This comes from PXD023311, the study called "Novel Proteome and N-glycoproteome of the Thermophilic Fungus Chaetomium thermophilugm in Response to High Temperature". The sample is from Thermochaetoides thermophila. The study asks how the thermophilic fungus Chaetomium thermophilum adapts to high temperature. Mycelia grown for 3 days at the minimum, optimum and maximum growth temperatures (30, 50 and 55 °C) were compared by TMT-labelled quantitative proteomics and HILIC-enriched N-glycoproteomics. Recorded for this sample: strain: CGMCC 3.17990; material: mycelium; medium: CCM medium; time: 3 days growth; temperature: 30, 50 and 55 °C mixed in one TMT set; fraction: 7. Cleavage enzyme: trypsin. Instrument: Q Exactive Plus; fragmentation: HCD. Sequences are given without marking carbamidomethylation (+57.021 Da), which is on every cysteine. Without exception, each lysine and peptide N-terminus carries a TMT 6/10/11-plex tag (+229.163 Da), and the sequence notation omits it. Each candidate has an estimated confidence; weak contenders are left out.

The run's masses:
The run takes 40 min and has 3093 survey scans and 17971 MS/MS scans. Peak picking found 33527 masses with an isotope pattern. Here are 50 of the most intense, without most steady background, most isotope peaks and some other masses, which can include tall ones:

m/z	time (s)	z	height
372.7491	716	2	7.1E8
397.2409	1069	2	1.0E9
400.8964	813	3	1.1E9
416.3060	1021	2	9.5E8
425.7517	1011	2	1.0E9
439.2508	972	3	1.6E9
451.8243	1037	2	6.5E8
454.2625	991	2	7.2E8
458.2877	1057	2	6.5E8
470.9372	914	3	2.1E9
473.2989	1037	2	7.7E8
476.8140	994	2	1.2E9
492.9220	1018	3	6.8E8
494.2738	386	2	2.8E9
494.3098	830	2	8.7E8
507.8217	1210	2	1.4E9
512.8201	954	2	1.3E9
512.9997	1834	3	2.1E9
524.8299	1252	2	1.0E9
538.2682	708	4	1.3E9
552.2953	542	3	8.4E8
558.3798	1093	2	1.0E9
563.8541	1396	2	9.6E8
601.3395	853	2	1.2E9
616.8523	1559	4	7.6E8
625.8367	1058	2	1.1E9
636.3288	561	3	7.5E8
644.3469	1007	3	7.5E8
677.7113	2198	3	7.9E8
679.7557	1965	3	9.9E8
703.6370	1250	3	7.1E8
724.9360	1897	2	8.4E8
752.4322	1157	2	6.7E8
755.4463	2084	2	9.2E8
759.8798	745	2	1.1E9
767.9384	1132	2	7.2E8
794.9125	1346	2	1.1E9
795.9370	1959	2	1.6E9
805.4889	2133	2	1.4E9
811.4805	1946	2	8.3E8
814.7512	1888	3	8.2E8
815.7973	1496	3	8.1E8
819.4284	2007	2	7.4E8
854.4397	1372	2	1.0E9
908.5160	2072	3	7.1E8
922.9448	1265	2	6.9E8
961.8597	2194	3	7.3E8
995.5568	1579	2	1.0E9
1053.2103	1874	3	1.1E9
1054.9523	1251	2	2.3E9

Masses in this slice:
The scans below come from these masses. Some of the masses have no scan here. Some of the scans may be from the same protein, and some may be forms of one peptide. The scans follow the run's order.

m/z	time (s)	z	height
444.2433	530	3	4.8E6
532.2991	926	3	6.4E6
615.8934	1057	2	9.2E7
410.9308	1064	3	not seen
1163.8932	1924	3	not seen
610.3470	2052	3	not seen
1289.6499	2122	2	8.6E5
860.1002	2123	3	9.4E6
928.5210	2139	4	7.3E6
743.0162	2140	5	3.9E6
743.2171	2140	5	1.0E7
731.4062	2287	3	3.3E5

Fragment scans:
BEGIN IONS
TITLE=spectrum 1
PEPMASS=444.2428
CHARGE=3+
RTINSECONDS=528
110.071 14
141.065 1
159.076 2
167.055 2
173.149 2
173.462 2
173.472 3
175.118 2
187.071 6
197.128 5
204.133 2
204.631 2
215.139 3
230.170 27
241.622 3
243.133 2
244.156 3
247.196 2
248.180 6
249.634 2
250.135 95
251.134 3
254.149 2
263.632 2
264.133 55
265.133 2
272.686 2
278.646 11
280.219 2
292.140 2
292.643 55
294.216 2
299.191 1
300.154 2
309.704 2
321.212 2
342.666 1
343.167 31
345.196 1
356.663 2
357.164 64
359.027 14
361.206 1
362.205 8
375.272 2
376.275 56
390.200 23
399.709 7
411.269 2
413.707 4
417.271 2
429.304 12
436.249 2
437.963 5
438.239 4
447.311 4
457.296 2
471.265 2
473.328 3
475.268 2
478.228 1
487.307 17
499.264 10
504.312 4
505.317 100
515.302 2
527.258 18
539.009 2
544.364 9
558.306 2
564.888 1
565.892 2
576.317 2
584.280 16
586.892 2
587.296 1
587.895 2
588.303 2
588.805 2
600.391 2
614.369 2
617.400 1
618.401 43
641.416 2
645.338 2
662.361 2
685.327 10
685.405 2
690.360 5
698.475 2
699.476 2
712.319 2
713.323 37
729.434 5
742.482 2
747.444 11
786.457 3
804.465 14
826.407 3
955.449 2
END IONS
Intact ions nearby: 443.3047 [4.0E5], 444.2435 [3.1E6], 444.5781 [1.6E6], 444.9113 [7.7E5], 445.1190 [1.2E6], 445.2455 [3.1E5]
Likeliest peptide: CHGEIEK (prob. 99%)
Protein: Serine-type endopeptidase-like protein (CTHT_0008160, G0RZZ4, Chaetomium thermophilum)
Fragment ions: immonium H = 110.071, internal GE-CO = 159.076, internal GE = 187.071, internal EI-CO = 215.139, tag ion = 230.170, internal EI = 243.133, y2-H2O++ = 244.156, b2++ = 264.133, b3++ = 292.643, internal GEI = 300.154, y3++ = 309.704, b4++ = 357.164, a1 = 362.205, y1 = 376.275, b1 = 390.200, b5++ = 413.707, precursor-H2O+++ = 438.239, y6++ = 471.265, b6++ = 478.228, y2-H2O = 487.307, a2 = 499.264, y2 = 505.317, b2 = 527.258, b3 = 584.280, y3-H2O = 600.391, y3 = 618.401, a4 = 685.327, b4 = 713.323, y4-H2O = 729.434, y4 = 747.444, y5-H2O = 786.457, y5 = 804.465, b5 = 826.407, b6 = 955.449

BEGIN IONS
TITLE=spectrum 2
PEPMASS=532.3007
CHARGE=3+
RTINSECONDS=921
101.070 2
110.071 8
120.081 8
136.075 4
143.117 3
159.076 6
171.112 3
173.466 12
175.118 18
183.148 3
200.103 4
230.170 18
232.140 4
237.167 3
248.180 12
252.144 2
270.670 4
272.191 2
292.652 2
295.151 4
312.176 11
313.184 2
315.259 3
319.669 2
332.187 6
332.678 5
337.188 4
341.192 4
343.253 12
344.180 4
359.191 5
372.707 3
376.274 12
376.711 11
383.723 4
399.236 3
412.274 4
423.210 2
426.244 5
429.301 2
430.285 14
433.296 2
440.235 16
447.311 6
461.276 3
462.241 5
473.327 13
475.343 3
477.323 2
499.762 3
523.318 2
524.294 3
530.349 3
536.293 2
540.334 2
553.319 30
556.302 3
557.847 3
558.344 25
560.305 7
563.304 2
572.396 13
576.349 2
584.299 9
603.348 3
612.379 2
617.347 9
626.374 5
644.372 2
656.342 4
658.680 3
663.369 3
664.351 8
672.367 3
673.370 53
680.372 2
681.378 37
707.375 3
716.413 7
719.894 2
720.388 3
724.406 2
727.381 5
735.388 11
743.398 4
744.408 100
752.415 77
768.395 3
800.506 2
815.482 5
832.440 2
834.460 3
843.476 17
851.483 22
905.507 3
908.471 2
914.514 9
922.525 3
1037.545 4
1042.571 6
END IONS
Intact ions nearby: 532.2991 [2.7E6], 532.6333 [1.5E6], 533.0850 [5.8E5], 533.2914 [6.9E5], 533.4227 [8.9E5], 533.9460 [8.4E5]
Likeliest peptide: LSQN[+0.9840]AVAQLQHR (prob. 99%)
Protein: Eukaryotic translation initiation factor 3 subunit E (INT6, G0S383, Chaetomium thermophilum)
Fragment ions: immonium Q = 101.070, immonium H = 110.071, internal AV-CO = 143.117, internal AV = 171.112, y1 = 175.118, internal AQ = 200.103, tag ion = 230.170, y2-NH3 = 295.151, y2 = 312.176, internal AQL = 313.184, a1 = 315.259, y5-NH3++ = 332.678, y5++ = 341.192, b1 = 343.253, y6++ = 376.711, b2-H2O = 412.274, y3-NH3 = 423.210, y7++ = 426.244, b2 = 430.285, y3 = 440.235, a3 = 530.349, y4-NH3 = 536.293, b3-H2O = 540.334, y4 = 553.319, b3 = 558.344, b4-NH3 = 656.342, y5-NH3 = 664.351, b4 = 673.370, y5 = 681.378, a5 = 716.413, b5-NH3 = 727.381, y6-NH3 = 735.388, b5 = 744.408, y6 = 752.415, a6 = 815.482, y7-NH3 = 834.460, b6 = 843.476, y7 = 851.483, b7 = 914.514, y8 = 922.525, y9 = 1037.545, b8 = 1042.571

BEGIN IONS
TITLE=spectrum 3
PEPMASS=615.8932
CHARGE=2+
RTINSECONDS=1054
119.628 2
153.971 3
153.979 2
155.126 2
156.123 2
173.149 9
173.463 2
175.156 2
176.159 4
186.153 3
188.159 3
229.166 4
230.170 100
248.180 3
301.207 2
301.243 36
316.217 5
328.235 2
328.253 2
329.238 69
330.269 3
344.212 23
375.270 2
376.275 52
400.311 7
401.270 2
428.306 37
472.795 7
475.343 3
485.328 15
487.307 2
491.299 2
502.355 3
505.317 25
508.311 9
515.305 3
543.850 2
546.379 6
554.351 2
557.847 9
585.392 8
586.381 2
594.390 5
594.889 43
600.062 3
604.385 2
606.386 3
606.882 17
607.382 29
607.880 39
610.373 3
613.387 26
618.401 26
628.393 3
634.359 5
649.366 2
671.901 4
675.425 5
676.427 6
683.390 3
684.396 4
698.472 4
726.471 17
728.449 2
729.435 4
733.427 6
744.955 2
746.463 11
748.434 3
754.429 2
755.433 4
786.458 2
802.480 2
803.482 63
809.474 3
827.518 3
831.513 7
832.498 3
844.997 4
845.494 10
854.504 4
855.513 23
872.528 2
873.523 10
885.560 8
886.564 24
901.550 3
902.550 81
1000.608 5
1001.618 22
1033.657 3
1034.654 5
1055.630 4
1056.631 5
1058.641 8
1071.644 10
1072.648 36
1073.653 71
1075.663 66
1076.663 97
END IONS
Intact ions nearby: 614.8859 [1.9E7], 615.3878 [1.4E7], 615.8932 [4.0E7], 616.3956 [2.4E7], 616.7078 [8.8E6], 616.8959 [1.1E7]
Likeliest peptide: VVGQLEK (prob. 99%)
Protein: Eukaryotic translation initiation factor 3 subunit E (INT6, G0S383, Chaetomium thermophilum)
Fragment ions: tag ion = 230.170, a1 = 301.243, b1 = 329.238, y1 = 376.275, a2 = 400.311, b2 = 428.306, b3 = 485.328, y2-H2O = 487.307, y2 = 505.317, a4 = 585.392, precursor-H2O++ = 606.882, precursor-NH3++ = 607.382, precursor-NH3++ isotope = 607.880, b4 = 613.387, y3 = 618.401, a5 = 698.472, b5 = 726.471, y4-H2O = 728.449, y4-NH3 = 729.435, y4 = 746.463, y5-NH3 = 786.458, y5 = 803.482, a6 = 827.518, b6 = 855.513, y6 = 902.550
Probably mixed in: NPIEAVK, 2+, precursor 614.89. Ions: y2 = 475.343, y3 = 546.379, b3 = 554.351, y4 = 675.425, b4 = 683.390, b5 = 754.429, y6 = 885.560

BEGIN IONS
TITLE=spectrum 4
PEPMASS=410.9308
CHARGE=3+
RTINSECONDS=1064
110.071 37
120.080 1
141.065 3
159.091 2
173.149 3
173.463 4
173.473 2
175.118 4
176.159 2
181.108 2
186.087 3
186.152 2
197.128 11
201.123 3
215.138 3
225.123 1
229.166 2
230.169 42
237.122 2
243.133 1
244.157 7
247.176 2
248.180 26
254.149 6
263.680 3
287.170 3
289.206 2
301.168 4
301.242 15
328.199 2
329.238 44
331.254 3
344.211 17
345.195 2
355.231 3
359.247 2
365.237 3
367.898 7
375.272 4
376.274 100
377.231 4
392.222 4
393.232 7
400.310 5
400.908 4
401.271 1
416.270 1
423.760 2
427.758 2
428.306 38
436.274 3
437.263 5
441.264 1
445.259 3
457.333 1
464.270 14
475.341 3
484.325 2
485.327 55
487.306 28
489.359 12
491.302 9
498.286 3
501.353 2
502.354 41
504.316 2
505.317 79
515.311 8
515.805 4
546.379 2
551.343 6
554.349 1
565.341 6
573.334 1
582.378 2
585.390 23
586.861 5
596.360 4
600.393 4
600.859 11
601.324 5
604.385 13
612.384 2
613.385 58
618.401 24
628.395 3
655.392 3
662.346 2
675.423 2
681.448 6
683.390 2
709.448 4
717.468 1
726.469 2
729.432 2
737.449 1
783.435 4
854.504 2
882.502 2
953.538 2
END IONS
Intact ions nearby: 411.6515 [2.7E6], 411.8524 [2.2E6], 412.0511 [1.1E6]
The same neutral mass as scan 3, at another charge and at about the same time. Recurring here: that scan's b1, b2, b3, b4, b5, y1, y2 and y3.
Likeliest peptide: VVGQLEK (prob. 98%)
Protein: Eukaryotic translation initiation factor 3 subunit E (INT6, G0S383, Chaetomium thermophilum)
Fragment ions: internal GQ = 186.087, internal LE-CO = 215.138, internal LE-H2O = 225.123, tag ion = 230.169, internal LE = 243.133, y2-H2O++ = 244.157, a1 = 301.242, b1 = 329.238, y1-NH3 = 359.247, y1 = 376.274, a2 = 400.310, b2 = 428.306, a3 = 457.333, b3 = 485.327, y2-H2O = 487.306, y2 = 505.317, a4 = 585.390, b4-NH3 = 596.360, y3-H2O = 600.393, b4 = 613.385, y3 = 618.401, b5-NH3 = 709.448, b5 = 726.469, y4-NH3 = 729.432

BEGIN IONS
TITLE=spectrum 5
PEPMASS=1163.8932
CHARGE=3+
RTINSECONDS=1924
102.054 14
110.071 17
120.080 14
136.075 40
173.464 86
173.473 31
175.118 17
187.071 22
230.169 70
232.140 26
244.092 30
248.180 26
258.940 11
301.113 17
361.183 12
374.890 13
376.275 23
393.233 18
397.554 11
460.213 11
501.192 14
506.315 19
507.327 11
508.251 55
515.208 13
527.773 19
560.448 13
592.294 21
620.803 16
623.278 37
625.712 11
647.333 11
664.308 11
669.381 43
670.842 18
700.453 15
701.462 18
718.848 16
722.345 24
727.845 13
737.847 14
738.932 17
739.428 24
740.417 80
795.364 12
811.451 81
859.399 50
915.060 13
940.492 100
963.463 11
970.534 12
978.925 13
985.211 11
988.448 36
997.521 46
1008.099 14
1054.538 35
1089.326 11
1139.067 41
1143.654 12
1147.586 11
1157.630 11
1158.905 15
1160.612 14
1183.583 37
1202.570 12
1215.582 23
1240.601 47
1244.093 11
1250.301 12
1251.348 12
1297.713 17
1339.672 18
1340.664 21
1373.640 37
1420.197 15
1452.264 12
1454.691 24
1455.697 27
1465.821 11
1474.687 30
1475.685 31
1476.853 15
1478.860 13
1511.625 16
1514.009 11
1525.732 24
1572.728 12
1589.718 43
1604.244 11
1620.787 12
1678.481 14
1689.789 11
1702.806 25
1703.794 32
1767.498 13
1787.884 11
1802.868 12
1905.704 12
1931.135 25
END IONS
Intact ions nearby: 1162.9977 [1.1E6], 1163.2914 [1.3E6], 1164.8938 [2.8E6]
Likeliest peptide: YLYAAEGGEGVDAYVIDTGTNIEHVDFEGR (prob. 99%)
Protein: Serine-type endopeptidase-like protein (CTHT_0008160, G0RZZ4, Chaetomium thermophilum)
Fragment ions: immonium E = 102.054, immonium H = 110.071, immonium F = 120.080, immonium Y = 136.075, y1 = 175.118, internal EG = 187.071, tag ion = 230.169, y2 = 232.140, internal EGG = 244.092, internal GGEG = 301.113, y3 = 361.183, b1 = 393.233, b2 = 506.315, y4 = 508.251, y5 = 623.278, b3 = 669.381, y6 = 722.345, y13++ = 737.847, b4 = 740.417, y14++ = 795.364, b5 = 811.451, y7 = 859.399, b6 = 940.492, y8 = 988.448, b7 = 997.521, b8 = 1054.538, b9 = 1183.583, y10 = 1215.582, b10 = 1240.601, b11 = 1339.672, b11 isotope = 1340.664, y12 = 1373.640, b12 = 1454.691, b12 isotope = 1455.697, y13 = 1474.687, y13 isotope = 1475.685, b13 = 1525.732, y14 = 1589.718, y15 = 1702.806, b15 = 1787.884

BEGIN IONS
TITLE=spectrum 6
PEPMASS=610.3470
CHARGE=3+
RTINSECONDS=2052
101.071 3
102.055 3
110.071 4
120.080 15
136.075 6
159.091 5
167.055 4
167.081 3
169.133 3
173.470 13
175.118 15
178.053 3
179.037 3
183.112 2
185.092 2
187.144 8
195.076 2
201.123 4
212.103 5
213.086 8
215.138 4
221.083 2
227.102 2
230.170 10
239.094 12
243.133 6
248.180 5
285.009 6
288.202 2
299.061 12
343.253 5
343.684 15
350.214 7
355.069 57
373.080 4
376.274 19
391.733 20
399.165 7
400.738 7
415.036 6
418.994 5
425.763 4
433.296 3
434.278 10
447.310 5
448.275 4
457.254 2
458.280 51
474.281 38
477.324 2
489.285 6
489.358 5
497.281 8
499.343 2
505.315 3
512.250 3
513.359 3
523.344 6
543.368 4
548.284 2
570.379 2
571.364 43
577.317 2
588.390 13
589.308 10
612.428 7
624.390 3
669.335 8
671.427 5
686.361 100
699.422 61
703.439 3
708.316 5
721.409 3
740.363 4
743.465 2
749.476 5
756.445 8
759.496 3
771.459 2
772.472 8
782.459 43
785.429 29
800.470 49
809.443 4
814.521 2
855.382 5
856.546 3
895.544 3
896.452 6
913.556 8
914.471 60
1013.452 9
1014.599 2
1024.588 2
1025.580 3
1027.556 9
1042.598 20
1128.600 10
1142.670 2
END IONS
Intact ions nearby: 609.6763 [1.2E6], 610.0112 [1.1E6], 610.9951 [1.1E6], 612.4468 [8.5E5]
Likeliest peptide: LDIQTIEVPDWLR isolated at M+2 (prob. 99%)
Protein: LEM-like domain-containing protein (CTHT_0059670, G0SET8, Chaetomium thermophilum)
Fragment ions: immonium Q = 101.071, immonium E = 102.055, immonium W = 159.091, y1 = 175.118, internal PD-CO = 185.092, internal TI-CO = 187.144, internal PD = 213.086, internal TI = 215.138, tag ion = 230.170, internal IE = 243.133, y2 = 288.202, b1 = 343.253, y5++ = 343.684, internal PDW = 399.165, y3-NH3 = 457.254, b2 = 458.280, y3 = 474.281, internal PDWL = 512.250, a3 = 543.368, b3 = 571.364, y4 = 589.308, y5-NH3 = 669.335, a4 = 671.427, y5 = 686.361, b4 = 699.422, a5 = 772.472, b5-H2O = 782.459, y6 = 785.429, b5 = 800.470, b6-H2O = 895.544, b6 = 913.556, y7 = 914.471, a7 = 1014.599, b7-H2O = 1024.588, y8 = 1027.556, b7 = 1042.598, y9 = 1128.600

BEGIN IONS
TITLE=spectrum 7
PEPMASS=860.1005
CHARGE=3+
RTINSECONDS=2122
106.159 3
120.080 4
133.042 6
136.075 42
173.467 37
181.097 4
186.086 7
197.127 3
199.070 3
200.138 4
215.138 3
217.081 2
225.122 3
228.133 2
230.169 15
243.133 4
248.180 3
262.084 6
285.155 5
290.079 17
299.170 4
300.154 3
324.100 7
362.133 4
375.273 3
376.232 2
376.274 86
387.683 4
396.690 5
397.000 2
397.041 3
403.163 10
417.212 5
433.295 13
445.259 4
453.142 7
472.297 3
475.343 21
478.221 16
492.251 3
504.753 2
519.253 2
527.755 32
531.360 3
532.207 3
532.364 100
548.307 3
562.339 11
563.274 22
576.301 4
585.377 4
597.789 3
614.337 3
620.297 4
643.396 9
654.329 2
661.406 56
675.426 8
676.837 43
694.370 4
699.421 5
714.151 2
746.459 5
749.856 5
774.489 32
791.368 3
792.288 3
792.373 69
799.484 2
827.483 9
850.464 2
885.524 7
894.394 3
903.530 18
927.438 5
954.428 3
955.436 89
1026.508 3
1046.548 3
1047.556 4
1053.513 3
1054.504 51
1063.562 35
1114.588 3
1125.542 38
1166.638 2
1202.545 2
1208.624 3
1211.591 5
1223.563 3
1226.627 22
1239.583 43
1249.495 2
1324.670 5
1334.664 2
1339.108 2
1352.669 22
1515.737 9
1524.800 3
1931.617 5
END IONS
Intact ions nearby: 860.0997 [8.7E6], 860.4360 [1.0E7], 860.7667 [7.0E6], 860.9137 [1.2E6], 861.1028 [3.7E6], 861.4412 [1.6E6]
Likeliest peptide: TNMTDYVANLYCELEGVK (prob. 99%)
Protein: Eukaryotic translation initiation factor 3 subunit E (INT6, G0S383, Chaetomium thermophilum)
Fragment ions: immonium C(cam) = 133.042, immonium Y = 136.075, internal AN = 186.086, internal TD-H2O = 199.070, internal NL-CO = 200.138, internal EL-CO = 215.138, internal TD = 217.081, internal EL-H2O = 225.122, internal NL = 228.133, tag ion = 230.169, internal EL = 243.133, internal CE-CO = 262.084, internal VAN = 285.155, internal CE = 290.079, internal ANL = 299.170, internal LEG = 300.154, internal YC = 324.100, y1 = 376.274, internal CEL = 403.163, b2 = 445.259, internal YCE = 453.142, y2 = 475.343, internal CELE = 532.207, y3 = 532.364, a3 = 548.307, b3 = 576.301, y4-H2O = 643.396, y4 = 661.406, y5 = 774.489, b5 = 792.373, y6-H2O = 885.524, y6 = 903.530, a6 = 927.438, b6 = 955.436, a7 = 1026.508, b7 = 1054.504, y7 = 1063.562, b8 = 1125.542, y8-H2O = 1208.624, a9 = 1211.591, y8 = 1226.627, b9 = 1239.583, a10 = 1324.670, b10-H2O = 1334.664, b10 = 1352.669, b11 = 1515.737, y11 = 1524.800

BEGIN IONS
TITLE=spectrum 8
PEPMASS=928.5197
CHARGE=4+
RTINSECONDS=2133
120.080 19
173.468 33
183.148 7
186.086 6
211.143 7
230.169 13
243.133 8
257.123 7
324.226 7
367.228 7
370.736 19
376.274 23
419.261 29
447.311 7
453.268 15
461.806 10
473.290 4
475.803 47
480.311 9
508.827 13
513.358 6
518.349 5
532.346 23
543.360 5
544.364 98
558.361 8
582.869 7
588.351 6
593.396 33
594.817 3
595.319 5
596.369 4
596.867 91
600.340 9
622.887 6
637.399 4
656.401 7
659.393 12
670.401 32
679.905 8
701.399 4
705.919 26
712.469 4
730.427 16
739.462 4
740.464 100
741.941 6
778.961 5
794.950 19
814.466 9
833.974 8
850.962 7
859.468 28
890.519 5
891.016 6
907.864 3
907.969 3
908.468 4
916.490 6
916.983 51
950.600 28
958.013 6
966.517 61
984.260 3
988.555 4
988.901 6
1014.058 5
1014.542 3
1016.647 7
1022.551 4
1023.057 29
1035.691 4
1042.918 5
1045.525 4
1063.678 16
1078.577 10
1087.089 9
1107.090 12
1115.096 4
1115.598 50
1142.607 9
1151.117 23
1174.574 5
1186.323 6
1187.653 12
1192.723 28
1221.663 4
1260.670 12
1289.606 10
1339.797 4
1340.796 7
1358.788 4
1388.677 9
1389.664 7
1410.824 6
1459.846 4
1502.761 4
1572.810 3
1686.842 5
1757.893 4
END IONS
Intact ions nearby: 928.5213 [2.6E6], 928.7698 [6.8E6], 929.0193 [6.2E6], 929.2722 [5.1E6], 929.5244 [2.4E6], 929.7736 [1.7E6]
Likeliest peptide: HLLFPLLEFAAGQLVDEETNEVKDPAK (prob. 99%)
Protein: Eukaryotic translation initiation factor 3 subunit E (INT6, G0S383, Chaetomium thermophilum)
Fragment ions: immonium F = 120.080, internal PL-CO = 183.148, internal GQ = 186.086, internal PL = 211.143, tag ion = 230.169, internal LE = 243.133, internal AGQ = 257.123, internal PLL = 324.226, b1 = 367.228, b4++ = 370.736, y1 = 376.274, b5++ = 419.261, y2 = 447.311, internal PLLE = 453.268, internal KD = 473.290, b6++ = 475.803, b2 = 480.311, y5++ = 508.827, b7++ = 532.346, y3 = 544.364, y6++ = 558.361, b3 = 593.396, b8++ = 596.867, internal PLLEF = 600.340, y7++ = 622.887, y4 = 659.393, b9++ = 670.401, y8++ = 679.905, internal EVKD = 701.399, b10++ = 705.919, a4 = 712.469, y9++ = 730.427, b4 = 740.464, y10++ = 794.950, b13++ = 833.974, y11-NH3++ = 850.962, y11++ = 859.468, b14++ = 890.519, b14++ isotope = 891.016, y12-NH3++ = 908.468, y12++ = 916.983, b6 = 950.600, y13++ = 966.517, b16-H2O++ = 988.555, y14-H2O++ = 1014.058, y14-NH3++ = 1014.542, y5 = 1016.647, y14++ = 1023.057, a7 = 1035.691, b7 = 1063.678, y15-NH3++ = 1078.577, y15++ = 1087.089, y16-NH3++ = 1107.090, y16++ = 1115.598, y17-NH3++ = 1142.607, y17++ = 1151.117, b8 = 1192.723, b9 = 1339.797, y8-H2O = 1340.796, y8 = 1358.788, b10 = 1410.824, y9 = 1459.846

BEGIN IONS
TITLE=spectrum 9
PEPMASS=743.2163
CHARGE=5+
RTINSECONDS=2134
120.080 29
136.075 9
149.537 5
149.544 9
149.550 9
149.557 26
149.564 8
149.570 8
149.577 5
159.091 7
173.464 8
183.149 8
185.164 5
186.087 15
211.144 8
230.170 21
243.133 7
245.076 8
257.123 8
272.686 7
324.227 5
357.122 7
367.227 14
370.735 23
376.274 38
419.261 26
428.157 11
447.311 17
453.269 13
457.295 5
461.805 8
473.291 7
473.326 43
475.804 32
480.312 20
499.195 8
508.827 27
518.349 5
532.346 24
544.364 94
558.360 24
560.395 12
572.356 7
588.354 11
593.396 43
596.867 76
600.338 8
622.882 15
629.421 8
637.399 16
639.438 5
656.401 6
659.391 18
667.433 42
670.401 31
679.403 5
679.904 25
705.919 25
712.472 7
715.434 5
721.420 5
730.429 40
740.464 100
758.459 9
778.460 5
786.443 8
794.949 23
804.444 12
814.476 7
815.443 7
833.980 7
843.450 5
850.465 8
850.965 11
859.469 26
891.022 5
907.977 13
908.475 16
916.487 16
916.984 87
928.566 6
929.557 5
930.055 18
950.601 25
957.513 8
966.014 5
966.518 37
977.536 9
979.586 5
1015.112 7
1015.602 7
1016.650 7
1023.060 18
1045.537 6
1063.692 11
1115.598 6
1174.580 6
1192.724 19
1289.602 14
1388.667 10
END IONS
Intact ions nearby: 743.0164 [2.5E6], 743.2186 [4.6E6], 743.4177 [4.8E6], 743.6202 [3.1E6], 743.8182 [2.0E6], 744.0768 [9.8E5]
Likeliest peptide: HLLFPLLEFAAGQLVDEETNEVKDPAK isolated at M+1 (prob. 99%)
Protein: Eukaryotic translation initiation factor 3 subunit E (INT6, G0S383, Chaetomium thermophilum)
Fragment ions: immonium F = 120.080, internal PL-CO = 183.149, internal GQ = 186.087, internal PL = 211.144, tag ion = 230.170, internal LE = 243.133, internal DE = 245.076, internal AGQ = 257.123, y3++ = 272.686, internal PLL = 324.227, b1 = 367.227, b4++ = 370.735, y1 = 376.274, b5++ = 419.261, y2 = 447.311, internal PLLE = 453.269, internal KD = 473.291, b6++ = 475.804, b2 = 480.312, y5++ = 508.827, b7++ = 532.346, y3 = 544.364, y6++ = 558.360, internal VKD = 572.356, b3 = 593.396, b8++ = 596.867, internal PLLEF = 600.338, y7++ = 622.882, y4 = 659.391, b9++ = 670.401, y8++ = 679.904, b10++ = 705.919, a4 = 712.472, y9-H2O++ = 721.420, y9++ = 730.429, b4 = 740.464, y10-NH3++ = 786.443, y10++ = 794.949, b13++ = 833.980, y11-H2O++ = 850.465, y11-NH3++ = 850.965, y11++ = 859.469, y12-H2O++ = 907.977, y12-NH3++ = 908.475, y12++ = 916.984, b6 = 950.601, y13-H2O++ = 957.513, y13++ = 966.518, y5 = 1016.650, y14++ = 1023.060, b7 = 1063.692, y16++ = 1115.598, b8 = 1192.724

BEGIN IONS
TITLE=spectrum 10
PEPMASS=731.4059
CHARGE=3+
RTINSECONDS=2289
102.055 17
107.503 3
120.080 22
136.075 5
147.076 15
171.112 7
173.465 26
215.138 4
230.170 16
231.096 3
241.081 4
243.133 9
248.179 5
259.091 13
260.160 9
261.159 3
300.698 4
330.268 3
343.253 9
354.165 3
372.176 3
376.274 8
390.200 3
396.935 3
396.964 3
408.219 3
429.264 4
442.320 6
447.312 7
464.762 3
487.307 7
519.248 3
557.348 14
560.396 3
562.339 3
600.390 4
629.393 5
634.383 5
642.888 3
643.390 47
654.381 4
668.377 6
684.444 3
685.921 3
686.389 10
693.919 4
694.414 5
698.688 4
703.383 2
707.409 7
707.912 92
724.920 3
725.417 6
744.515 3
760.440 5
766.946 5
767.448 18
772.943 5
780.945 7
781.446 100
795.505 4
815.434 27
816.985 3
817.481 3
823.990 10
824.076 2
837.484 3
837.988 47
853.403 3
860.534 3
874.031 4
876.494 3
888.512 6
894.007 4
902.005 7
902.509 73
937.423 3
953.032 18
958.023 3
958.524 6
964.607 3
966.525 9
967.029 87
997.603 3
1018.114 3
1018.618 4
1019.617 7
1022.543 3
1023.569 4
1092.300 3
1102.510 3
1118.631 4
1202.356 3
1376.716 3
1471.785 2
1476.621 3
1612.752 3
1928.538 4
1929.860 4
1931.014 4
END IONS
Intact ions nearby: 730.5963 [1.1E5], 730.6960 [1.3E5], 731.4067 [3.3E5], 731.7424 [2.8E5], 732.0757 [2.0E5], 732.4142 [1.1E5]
Likeliest peptide: LVDEELKEFIEELGA (prob. 99%)
Protein: Serine-type endopeptidase-like protein (CTHT_0008160, G0RZZ4, Chaetomium thermophilum)
Fragment ions: immonium E = 102.055, immonium F = 120.080, y2 = 147.076, internal LG = 171.112, internal EL-CO = 215.138, tag ion = 230.170, internal EE-CO = 231.096, internal EE-H2O = 241.081, internal EL = 243.133, internal EE = 259.091, y3 = 260.160, internal FI = 261.159, b1 = 343.253, internal EEL-H2O = 354.165, internal EEL = 372.176, internal EFI = 390.200, b2 = 442.320, internal KE = 487.307, b3 = 557.348, internal ELK = 600.390, b7-H2O++ = 634.383, b7++ = 643.390, b4-H2O = 668.377, b4 = 686.389, b8++ = 707.912, b9++ = 781.446, b5 = 815.434, b10++ = 837.988, b11++ = 902.509, b12-H2O++ = 958.023, b12-NH3++ = 958.524, b12++ = 967.029, b13++ = 1023.569

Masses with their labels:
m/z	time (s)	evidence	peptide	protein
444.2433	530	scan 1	CHGEIEK	Serine-type endopeptidase-like protein (G0RZZ4)
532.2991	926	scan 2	LSQN[+0.9840]AVAQLQHR	INT6
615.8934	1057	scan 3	VVGQLEK	INT6
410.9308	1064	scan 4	VVGQLEK	INT6
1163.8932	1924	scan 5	YLYAAEGGEGVDAYVIDTGTNIEHVDFEGR	Serine-type endopeptidase-like protein (G0RZZ4)
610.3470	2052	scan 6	LDIQTIEVPDWLR isolated at M+2	LEM-like domain-containing protein (G0SET8)
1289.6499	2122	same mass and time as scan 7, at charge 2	TNMTDYVANLYCELEGVK	INT6
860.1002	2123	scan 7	TNMTDYVANLYCELEGVK	INT6
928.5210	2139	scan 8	HLLFPLLEFAAGQLVDEETNEVKDPAK	INT6
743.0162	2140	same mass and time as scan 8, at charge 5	HLLFPLLEFAAGQLVDEETNEVKDPAK	INT6
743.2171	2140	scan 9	HLLFPLLEFAAGQLVDEETNEVKDPAK isolated at M+1	INT6
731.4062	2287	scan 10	LVDEELKEFIEELGA	Serine-type endopeptidase-like protein (G0RZZ4)

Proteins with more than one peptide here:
- Scans 1, 5 and 10: 3 peptides of Serine-type endopeptidase-like protein (CTHT_0008160, G0RZZ4, Chaetomium thermophilum). These scans cover residues 146-152, 175-204 and 518-532 of its 532 residues.
- Scans 2, 3, 4, 7, 8 and 9: 4 peptides of Eukaryotic translation initiation factor 3 subunit E (INT6, G0S383, Chaetomium thermophilum). These scans cover residues 28-54, 69-86, 99-105 and 219-230 of its 446 residues.